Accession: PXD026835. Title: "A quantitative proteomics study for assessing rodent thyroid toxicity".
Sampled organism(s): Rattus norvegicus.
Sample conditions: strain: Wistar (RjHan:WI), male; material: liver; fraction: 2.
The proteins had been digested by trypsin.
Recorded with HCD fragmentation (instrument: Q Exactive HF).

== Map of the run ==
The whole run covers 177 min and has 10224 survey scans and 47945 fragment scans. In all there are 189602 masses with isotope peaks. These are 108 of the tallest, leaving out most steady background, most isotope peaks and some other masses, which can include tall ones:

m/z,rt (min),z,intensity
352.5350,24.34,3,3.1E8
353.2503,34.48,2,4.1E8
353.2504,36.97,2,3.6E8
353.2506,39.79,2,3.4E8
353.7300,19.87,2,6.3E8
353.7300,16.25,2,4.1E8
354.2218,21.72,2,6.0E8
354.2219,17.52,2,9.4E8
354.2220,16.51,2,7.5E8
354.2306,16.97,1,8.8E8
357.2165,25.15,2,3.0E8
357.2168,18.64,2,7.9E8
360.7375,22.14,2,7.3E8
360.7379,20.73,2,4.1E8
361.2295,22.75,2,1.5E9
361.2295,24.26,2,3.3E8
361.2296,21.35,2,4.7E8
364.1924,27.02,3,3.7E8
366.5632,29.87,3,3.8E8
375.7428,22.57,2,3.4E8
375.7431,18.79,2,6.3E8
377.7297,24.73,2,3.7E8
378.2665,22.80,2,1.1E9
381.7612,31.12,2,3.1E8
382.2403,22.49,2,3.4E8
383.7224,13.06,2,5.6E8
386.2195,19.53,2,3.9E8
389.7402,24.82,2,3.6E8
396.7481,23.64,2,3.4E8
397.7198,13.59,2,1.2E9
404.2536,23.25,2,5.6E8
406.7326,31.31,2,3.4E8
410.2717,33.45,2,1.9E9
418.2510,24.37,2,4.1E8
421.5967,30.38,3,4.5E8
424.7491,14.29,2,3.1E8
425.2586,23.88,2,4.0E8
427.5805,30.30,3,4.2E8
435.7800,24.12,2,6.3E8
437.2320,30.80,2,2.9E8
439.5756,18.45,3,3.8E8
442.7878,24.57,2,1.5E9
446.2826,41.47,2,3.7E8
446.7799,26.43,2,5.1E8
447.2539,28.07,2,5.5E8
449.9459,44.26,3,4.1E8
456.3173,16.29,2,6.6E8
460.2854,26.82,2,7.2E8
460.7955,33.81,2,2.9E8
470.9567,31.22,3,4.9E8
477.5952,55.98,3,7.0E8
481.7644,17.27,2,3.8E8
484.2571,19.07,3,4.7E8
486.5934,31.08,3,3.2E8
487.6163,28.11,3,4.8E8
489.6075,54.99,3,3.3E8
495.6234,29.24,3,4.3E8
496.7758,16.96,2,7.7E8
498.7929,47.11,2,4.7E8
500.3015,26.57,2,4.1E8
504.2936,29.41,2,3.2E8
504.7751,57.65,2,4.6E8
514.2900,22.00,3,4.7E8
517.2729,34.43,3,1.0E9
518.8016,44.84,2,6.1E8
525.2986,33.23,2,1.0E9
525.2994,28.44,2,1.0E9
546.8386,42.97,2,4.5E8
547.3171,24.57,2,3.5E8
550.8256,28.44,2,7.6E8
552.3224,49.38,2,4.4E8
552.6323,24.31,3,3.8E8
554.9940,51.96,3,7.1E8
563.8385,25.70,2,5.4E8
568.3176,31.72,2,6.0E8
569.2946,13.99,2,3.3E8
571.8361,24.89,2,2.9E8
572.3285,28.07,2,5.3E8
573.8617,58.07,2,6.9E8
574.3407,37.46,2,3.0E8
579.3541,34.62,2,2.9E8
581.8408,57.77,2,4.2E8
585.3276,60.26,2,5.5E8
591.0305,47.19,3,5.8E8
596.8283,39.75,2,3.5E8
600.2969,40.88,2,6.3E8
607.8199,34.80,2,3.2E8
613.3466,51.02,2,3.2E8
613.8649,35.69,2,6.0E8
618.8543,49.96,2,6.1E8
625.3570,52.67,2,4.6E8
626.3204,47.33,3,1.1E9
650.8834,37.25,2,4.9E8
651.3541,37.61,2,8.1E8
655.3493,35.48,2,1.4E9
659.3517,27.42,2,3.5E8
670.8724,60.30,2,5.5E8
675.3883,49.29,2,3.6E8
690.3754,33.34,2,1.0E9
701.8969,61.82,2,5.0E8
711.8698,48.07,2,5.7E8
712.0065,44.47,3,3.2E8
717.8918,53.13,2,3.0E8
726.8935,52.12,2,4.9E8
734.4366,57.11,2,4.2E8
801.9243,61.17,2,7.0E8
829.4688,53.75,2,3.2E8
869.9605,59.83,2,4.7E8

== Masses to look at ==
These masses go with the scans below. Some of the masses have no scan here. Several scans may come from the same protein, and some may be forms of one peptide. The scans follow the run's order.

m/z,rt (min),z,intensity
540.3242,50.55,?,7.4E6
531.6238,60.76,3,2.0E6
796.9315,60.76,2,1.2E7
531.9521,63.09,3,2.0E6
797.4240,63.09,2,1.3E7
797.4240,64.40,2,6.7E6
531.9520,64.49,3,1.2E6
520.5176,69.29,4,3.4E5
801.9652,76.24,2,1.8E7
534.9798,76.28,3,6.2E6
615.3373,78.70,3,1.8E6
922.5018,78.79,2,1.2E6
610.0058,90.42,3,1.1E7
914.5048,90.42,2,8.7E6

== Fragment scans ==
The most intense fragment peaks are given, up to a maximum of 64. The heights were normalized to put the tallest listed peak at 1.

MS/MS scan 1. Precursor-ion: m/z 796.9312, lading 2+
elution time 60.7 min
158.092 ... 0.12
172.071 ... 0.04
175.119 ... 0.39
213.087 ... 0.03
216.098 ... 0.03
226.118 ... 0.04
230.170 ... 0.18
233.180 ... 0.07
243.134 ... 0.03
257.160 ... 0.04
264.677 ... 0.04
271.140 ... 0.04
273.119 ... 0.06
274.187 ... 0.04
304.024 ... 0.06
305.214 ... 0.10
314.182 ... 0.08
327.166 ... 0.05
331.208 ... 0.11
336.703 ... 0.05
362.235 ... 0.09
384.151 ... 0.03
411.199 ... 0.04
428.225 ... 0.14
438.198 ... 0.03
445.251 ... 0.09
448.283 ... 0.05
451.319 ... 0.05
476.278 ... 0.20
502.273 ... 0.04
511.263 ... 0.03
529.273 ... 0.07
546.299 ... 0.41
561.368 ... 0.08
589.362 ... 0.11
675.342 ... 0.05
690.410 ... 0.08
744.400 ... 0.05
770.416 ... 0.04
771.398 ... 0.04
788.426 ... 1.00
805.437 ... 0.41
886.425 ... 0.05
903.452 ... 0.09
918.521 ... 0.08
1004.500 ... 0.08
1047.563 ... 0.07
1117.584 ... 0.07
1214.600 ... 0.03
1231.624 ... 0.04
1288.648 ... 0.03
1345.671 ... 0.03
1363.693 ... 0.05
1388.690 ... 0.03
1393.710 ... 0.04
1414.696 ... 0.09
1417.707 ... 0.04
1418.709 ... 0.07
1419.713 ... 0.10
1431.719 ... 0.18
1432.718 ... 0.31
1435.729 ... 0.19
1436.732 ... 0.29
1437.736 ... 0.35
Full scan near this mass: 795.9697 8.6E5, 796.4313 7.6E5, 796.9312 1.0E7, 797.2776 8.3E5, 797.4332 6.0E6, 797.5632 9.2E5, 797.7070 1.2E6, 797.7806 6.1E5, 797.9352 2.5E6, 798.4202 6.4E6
Marked peaks:
  158.092 y1-NH3
  172.071 internal-NG
  175.119 y1
  216.098 internal-TN
  243.134 internal-LE
  257.160 y2-NH3
  271.140 internal-NGV
  273.119 internal-TNG
  274.187 y2
  305.214 whole tag
  314.182 y3-NH3
  331.208 y3
  362.235 b1
  428.225 y4-NH3
  445.251 y4
  448.283 a2
  476.278 b2
  529.273 y5-NH3
  546.299 y5
  561.368 a3
  589.362 b3
  675.342 y6
  690.410 b4
  770.416 y7-H2O
  771.398 y7-NH3
  788.426 y7
  805.437 b5
  886.425 y8-NH3
  903.452 y8
  918.521 b6
  1004.500 y9
  1047.563 b7
  1117.584 y10
  1214.600 y11-NH3
  1231.624 y11
Plausible peptides: {"(+304.21)-GNLTDLETNGVR": "99%"}
Source protein: 4-hydroxyphenylpyruvate dioxygenase (Hpd, P32755)

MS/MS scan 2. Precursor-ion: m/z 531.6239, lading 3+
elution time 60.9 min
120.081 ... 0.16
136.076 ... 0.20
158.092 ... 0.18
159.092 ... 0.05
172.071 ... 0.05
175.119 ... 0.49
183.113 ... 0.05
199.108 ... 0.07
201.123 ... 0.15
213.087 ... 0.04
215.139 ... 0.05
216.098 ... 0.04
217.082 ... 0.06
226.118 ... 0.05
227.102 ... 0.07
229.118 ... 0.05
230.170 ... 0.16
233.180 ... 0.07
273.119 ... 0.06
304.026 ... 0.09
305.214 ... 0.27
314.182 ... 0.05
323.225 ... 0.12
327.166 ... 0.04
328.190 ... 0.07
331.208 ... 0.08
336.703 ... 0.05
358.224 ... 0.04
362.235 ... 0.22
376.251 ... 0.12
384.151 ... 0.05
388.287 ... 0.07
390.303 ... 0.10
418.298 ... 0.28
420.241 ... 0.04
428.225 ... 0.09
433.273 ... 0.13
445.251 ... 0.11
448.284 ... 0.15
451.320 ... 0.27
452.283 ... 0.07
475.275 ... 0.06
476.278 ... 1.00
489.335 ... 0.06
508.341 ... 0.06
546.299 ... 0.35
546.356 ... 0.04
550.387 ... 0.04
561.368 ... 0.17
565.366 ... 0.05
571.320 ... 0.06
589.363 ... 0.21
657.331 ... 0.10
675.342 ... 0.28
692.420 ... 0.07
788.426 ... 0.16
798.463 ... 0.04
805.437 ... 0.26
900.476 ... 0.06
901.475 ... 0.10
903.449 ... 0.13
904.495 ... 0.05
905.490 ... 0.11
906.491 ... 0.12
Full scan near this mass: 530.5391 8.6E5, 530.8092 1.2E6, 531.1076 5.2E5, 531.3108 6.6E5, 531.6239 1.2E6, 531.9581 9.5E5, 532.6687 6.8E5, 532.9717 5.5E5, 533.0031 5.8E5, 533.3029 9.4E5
Same neutral mass as scan 1, at another charge and at about the same time. Shared peaks include scan 1's b5, y1, y3, y4, y5, y6, y7 and y8.
Marked peaks:
  158.092 y1-NH3
  172.071 internal-NG
  175.119 y1
  201.123 internal-DL-CO
  215.139 internal-LT
  216.098 internal-TN
  217.082 internal-TD
  229.118 internal-DL
  273.119 internal-TNG
  305.214 whole tag
  314.182 y3-NH3
  331.208 y3
  362.235 b1
  428.225 y4-NH3
  445.251 y4
  448.284 a2
  476.278 b2
  546.299 y5
  561.368 a3
  589.363 b3
  657.331 y6-H2O
  675.342 y6
  788.426 y7
  805.437 b5
  903.449 y8
Plausible peptides: {"(+304.21)-GNLTDLETNGVR": "99%"}
Source protein: 4-hydroxyphenylpyruvate dioxygenase (Hpd, P32755)

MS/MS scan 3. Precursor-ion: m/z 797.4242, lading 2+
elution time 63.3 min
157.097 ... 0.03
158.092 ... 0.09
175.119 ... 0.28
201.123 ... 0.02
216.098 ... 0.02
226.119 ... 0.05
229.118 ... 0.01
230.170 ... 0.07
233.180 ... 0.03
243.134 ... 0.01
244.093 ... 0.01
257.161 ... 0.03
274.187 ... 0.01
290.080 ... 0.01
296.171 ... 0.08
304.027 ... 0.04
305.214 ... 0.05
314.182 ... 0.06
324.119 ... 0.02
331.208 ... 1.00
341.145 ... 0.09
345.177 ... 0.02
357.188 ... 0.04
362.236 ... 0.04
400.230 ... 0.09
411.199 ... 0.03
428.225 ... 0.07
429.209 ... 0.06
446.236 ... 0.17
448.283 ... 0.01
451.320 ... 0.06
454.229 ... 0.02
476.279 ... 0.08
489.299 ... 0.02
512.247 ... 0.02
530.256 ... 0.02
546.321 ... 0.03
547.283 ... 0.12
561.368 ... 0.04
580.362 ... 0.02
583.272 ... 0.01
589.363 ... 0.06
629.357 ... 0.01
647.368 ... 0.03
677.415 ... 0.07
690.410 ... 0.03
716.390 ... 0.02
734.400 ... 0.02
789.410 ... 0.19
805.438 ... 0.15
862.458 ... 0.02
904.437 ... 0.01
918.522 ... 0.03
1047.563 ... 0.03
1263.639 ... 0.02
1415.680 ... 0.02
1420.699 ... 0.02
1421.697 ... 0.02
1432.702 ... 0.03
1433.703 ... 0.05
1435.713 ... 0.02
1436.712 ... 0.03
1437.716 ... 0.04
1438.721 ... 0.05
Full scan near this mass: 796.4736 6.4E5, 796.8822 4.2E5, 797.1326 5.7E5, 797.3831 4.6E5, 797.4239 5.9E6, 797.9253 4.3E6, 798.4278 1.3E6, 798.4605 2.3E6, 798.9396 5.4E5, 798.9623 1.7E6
Relative to scan 2, the neutral mass is about 0.98 Da heavier. Recurring here: scan 2's b1, b2, b3, b5, y1 and y3. Shifted by that mass: scan 2's y4 to 446.236, y5 to 547.283, y7 to 789.410, y8 to 904.437.
Marked peaks:
  157.097 internal-GV
  158.092 y1-NH3
  175.119 y1
  201.123 internal-DL-CO
  229.118 internal-DL
  243.134 internal-LE
  257.161 y2-NH3
  274.187 y2
  305.214 whole tag
  314.182 y3-NH3
  331.208 y3
  362.236 b1
  428.225 y4-H2O
  429.209 y4-NH3
  446.236 y4
  448.283 a2
  476.279 b2
  530.256 y5-NH3
  547.283 y5
  561.368 a3
  589.363 b3
  690.410 b4
  789.410 y7
  805.438 b5
  904.437 y8
  918.522 b6
  1047.563 b7
  1263.639 b9
Plausible peptides: {"(+304.21)-GNLTDLETN(+0.98)GVR": "99%"}
Source protein: 4-hydroxyphenylpyruvate dioxygenase (Hpd, P32755)

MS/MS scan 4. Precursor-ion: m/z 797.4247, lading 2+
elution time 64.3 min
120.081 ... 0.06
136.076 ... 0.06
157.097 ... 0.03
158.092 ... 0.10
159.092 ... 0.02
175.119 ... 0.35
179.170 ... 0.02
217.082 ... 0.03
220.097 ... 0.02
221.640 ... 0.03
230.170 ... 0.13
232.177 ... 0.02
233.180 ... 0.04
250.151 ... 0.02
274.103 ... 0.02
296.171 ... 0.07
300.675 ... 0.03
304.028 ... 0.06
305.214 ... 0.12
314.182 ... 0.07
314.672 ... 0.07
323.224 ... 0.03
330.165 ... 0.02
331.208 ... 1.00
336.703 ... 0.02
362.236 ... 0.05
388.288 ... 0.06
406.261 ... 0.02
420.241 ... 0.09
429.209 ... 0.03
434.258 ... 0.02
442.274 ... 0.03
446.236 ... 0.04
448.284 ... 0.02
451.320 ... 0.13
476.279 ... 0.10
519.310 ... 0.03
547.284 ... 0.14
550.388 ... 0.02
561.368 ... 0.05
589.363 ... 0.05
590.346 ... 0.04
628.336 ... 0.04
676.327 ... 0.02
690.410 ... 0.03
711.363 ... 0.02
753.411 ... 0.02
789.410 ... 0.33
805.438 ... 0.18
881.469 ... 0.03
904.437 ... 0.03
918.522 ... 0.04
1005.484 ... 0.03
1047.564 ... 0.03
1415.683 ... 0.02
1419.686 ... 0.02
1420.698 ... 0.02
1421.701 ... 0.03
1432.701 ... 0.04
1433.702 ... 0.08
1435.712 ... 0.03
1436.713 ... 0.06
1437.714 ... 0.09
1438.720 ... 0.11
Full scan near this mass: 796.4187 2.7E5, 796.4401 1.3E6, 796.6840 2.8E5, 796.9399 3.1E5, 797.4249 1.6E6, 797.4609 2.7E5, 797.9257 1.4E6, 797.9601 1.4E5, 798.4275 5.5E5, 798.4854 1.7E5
Same precursor as scan 3. Shared peaks include that scan's b6, b7, y1, y3, y4, y5, y7 and y8.
Marked peaks:
  157.097 internal-GV
  158.092 y1-NH3
  175.119 y1
  217.082 internal-TD
  274.103 internal-TN(+0.98)G
  305.214 whole tag
  314.182 y3-NH3
  330.165 internal-LTD
  331.208 y3
  362.236 b1
  429.209 y4-NH3
  446.236 y4
  448.284 a2
  476.279 b2
  547.284 y5
  561.368 a3
  589.363 b3
  676.327 y6
  690.410 b4
  789.410 y7
  805.438 b5
  904.437 y8
  918.522 b6
  1005.484 y9
  1047.564 b7
Plausible peptides: {"(+304.21)-GNLTDLETN(+0.98)GVR": "99%"}
Source protein: 4-hydroxyphenylpyruvate dioxygenase (Hpd, P32755)

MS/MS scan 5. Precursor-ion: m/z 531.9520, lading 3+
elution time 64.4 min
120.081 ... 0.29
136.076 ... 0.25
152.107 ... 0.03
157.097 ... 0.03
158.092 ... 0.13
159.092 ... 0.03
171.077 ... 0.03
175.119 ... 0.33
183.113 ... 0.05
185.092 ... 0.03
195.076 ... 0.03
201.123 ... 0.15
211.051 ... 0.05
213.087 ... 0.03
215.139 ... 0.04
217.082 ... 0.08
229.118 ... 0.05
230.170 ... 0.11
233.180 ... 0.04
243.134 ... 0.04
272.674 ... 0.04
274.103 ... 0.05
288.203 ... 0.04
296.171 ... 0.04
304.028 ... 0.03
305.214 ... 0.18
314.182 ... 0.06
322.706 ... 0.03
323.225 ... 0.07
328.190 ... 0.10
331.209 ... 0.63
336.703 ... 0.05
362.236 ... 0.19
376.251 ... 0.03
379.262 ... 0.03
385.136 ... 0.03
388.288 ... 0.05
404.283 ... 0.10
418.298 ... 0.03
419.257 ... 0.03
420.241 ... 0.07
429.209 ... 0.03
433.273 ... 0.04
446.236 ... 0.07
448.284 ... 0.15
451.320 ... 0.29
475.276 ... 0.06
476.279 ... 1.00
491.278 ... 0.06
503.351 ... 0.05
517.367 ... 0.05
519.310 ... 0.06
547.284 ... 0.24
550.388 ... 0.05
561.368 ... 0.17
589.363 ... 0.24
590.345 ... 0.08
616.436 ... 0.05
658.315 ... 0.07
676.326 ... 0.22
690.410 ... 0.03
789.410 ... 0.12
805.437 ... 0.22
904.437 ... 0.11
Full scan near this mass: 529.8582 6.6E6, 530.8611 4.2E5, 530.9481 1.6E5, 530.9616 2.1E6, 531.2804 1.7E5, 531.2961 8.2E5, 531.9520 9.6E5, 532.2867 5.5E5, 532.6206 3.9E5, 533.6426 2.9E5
Same neutral mass as scan 3, at another charge. Recurring here: scan 3's b4, b5, y1, y3, y4, y5, y7 and y8.
Marked peaks:
  157.097 internal-GV
  158.092 y1-NH3
  175.119 y1
  201.123 internal-DL-CO
  215.139 internal-LT
  217.082 internal-TD
  229.118 internal-DL
  243.134 internal-LE
  274.103 internal-TN(+0.98)G
  305.214 whole tag
  314.182 y3-NH3
  331.209 y3
  362.236 b1
  429.209 y4-NH3
  446.236 y4
  448.284 a2
  476.279 b2
  547.284 y5
  561.368 a3
  589.363 b3
  658.315 y6-H2O
  676.326 y6
  690.410 b4
  789.410 y7
  805.437 b5
  904.437 y8
Plausible peptides: {"(+304.21)-GNLTDLETN(+0.98)GVR": "99%"}
Source protein: 4-hydroxyphenylpyruvate dioxygenase (Hpd, P32755)

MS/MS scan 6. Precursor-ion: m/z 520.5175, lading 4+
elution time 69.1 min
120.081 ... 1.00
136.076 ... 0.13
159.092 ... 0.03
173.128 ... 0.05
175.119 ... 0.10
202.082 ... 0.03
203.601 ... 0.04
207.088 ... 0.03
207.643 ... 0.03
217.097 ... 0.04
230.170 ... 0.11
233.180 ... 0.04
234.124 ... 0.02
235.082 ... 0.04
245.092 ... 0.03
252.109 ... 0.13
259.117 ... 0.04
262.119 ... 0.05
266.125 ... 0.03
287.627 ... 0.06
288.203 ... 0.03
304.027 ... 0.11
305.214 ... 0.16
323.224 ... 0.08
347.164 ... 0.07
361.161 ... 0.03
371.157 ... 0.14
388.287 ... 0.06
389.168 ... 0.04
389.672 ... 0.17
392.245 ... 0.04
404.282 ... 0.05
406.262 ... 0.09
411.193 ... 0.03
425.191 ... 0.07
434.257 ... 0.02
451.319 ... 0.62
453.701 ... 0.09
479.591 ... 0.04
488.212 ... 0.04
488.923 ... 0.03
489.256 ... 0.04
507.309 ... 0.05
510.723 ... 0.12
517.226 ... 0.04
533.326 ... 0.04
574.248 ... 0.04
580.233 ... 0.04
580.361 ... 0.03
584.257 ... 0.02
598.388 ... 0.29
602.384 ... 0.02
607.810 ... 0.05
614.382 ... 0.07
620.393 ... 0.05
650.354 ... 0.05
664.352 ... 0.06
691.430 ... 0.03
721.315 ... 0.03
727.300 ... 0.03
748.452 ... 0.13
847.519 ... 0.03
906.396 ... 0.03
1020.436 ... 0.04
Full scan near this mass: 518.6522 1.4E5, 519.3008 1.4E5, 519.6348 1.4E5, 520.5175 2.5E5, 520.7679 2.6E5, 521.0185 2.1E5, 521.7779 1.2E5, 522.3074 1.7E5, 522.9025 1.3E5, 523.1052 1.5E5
Marked peaks:
  120.081 F immonium
  202.082 internal-NS
  234.124 internal-NF-CO
  235.082 b2-NH3
  252.109 b2
  259.117 b4²⁺
  262.119 internal-NF
  266.125 internal-HQ
  287.627 b5²⁺
  305.214 whole tag
  361.161 b6²⁺
  371.157 b3-H2O
  389.168 b3
  389.672 b7²⁺
  425.191 b8²⁺
  451.319 y1
  453.701 b9²⁺
  510.723 b10²⁺
  517.226 b4
  574.248 b5
  584.257 b11²⁺
  598.388 y2
  721.315 b6
  906.396 b9
  1020.436 b10
Plausible peptides: {"HNHQGFGAGNFNSLFK(+304.21)": "99%"}
Source protein: 4-hydroxyphenylpyruvate dioxygenase (Hpd, P32755)

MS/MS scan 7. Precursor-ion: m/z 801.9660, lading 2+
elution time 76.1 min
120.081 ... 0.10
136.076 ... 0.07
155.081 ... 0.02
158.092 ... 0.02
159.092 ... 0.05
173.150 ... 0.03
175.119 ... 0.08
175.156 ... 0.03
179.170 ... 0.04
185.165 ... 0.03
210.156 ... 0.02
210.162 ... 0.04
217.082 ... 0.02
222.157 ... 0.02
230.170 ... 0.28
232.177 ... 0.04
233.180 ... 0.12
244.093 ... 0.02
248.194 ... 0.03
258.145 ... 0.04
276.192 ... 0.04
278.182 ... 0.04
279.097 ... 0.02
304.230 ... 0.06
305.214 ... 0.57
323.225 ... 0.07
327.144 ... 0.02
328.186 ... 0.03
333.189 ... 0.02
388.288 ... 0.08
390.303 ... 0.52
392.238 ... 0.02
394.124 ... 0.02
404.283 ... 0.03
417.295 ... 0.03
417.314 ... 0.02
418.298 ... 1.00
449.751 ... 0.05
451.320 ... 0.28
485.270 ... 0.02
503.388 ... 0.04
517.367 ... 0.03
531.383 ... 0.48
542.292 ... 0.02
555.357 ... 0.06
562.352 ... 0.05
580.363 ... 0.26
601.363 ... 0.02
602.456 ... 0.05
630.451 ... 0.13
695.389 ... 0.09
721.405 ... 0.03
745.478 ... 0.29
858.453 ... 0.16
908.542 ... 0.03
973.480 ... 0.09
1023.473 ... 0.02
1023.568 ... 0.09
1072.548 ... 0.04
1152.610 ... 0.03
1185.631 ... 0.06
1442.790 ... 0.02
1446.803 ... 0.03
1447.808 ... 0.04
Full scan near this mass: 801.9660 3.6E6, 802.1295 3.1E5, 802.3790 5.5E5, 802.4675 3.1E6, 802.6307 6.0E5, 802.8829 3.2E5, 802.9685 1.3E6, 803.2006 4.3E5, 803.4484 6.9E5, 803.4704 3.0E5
Marked peaks:
  136.076 Y immonium
  279.097 internal-DY
  305.214 whole tag
  328.186 internal-LVD
  390.303 a1
  394.124 internal-DYD
  418.298 b1
  451.320 y1
  503.388 a2
  531.383 b2
  562.352 y2-H2O
  580.363 y2
  602.456 a3
  630.451 b3
  695.389 y3
  745.478 b4
  858.453 y4
  908.542 b5
  973.480 y5
  1023.568 b6
  1072.548 y6
  1152.610 b7
  1185.631 y7
Plausible peptides: {"(+304.21)-ILVDYDEK(+304.21)": "99%"}
Source protein: 4-hydroxyphenylpyruvate dioxygenase (Hpd, P32755)

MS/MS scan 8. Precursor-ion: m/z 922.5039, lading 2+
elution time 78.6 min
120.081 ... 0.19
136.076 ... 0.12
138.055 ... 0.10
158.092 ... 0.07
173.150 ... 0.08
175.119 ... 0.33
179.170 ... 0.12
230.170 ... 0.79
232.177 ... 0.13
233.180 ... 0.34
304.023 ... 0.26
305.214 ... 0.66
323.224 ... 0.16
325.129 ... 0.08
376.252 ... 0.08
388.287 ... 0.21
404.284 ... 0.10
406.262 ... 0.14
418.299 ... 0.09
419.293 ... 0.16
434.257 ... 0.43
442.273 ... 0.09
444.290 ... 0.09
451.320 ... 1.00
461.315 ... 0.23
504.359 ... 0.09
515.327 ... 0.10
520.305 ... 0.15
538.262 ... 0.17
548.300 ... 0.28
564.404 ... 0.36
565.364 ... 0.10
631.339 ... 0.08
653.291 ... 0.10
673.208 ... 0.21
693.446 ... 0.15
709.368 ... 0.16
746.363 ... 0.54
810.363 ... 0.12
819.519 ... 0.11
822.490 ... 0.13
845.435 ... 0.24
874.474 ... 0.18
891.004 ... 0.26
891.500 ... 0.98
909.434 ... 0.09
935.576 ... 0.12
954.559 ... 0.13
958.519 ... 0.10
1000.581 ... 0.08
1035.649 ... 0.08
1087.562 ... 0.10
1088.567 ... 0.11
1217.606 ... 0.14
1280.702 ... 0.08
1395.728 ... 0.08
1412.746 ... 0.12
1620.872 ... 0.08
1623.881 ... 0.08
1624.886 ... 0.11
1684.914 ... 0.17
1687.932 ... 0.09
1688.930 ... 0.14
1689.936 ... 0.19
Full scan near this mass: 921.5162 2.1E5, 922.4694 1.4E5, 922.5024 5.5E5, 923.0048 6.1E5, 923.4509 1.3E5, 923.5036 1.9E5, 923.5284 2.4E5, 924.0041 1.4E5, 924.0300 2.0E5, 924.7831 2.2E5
Marked peaks:
  305.214 whole tag
  406.262 a1
  434.257 b1
  451.320 y1
  520.305 a2
  548.300 b2
  564.404 y2
  631.339 b3-CH4SO
  693.446 y3
  746.363 b4-CH4SO
  810.363 b4
  822.490 y4
  845.435 b5-CH4SO
  909.434 b5
  935.576 y5
  958.519 b6-CH4SO
  1087.562 b7-CH4SO
  1088.567 b7-CH4SO M+1
Plausible peptides: {"(+304.21)-ENM(+15.99)DVLEELK(+304.21)": "99%"}
Source protein: 4-hydroxyphenylpyruvate dioxygenase (Hpd, P32755)

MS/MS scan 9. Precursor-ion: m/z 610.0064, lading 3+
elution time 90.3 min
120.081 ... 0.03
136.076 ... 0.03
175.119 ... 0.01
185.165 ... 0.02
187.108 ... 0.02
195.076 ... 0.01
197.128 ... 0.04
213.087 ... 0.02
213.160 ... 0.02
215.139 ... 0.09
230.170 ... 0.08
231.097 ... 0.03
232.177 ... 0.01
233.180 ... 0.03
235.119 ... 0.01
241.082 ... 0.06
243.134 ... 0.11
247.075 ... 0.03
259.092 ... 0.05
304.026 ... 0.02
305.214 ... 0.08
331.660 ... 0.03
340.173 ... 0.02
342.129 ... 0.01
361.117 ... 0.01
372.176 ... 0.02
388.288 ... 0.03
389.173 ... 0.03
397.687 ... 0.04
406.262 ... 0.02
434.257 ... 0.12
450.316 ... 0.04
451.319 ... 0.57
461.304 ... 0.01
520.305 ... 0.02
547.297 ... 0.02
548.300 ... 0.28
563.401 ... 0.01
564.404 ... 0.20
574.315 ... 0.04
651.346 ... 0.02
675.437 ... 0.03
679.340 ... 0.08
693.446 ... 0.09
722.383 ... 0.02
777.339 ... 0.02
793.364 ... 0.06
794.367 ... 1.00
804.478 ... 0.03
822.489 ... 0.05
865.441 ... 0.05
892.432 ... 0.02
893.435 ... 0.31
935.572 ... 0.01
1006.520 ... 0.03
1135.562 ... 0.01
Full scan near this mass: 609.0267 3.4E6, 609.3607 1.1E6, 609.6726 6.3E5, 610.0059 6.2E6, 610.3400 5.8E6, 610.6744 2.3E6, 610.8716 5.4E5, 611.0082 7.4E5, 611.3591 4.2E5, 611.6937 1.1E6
Against scan 8, this peptide measures about 16.00 Da lighter. Recurring here: scan 8's b1, b2, y1, y2, y3, y4 and y5. Shifted by that mass: that scan's b4 to 794.367, b5 to 893.435.
Marked peaks:
  185.165 internal-VL-CO
  213.160 internal-VL
  215.139 internal-LE-CO
  231.097 internal-EE-CO
  241.082 internal-EE-H2O
  243.134 internal-LE
  247.075 internal-MD
  259.092 internal-EE
  305.214 whole tag
  361.117 internal-NMD
  372.176 internal-LEE
  406.262 a1
  434.257 b1
  451.319 y1
  520.305 a2
  548.300 b2
  564.404 y2
  651.346 a3
  675.437 y3-H2O
  679.340 b3
  693.446 y3
  777.339 b4-NH3
  794.367 b4
  804.478 y4-H2O
  822.489 y4
  865.441 a5
  893.435 b5
  935.572 y5
  1006.520 b6
  1135.562 b7
Plausible peptides: {"(+304.21)-ENMDVLEELK(+304.21)": "99%"}
Source protein: 4-hydroxyphenylpyruvate dioxygenase (Hpd, P32755)

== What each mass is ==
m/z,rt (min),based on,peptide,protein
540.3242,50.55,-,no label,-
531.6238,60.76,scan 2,(+304.21)-GNLTDLETNGVR,Hpd
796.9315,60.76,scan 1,(+304.21)-GNLTDLETNGVR,Hpd
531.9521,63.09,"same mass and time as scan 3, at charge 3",(+304.21)-GNLTDLETN(+0.98)GVR,Hpd
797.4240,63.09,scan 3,(+304.21)-GNLTDLETN(+0.98)GVR,Hpd
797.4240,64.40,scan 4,(+304.21)-GNLTDLETN(+0.98)GVR,Hpd
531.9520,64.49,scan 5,(+304.21)-GNLTDLETN(+0.98)GVR,Hpd
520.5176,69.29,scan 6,HNHQGFGAGNFNSLFK(+304.21),Hpd
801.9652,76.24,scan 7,(+304.21)-ILVDYDEK(+304.21),Hpd
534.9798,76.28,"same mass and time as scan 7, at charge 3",(+304.21)-ILVDYDEK(+304.21),Hpd
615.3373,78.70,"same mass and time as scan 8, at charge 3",(+304.21)-ENM(+15.99)DVLEELK(+304.21),Hpd
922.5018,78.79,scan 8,(+304.21)-ENM(+15.99)DVLEELK(+304.21),Hpd
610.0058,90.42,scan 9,(+304.21)-ENMDVLEELK(+304.21),Hpd
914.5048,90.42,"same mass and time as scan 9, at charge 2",(+304.21)-ENMDVLEELK(+304.21),Hpd

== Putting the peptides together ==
- Scans 1, 2, 3, 4, 5, 6, 7, 8 and 9: 4 peptides of 4-hydroxyphenylpyruvate dioxygenase (Hpd, P32755). These scans cover residues 312-329, 354-369 and 379-390 of its 393 residues.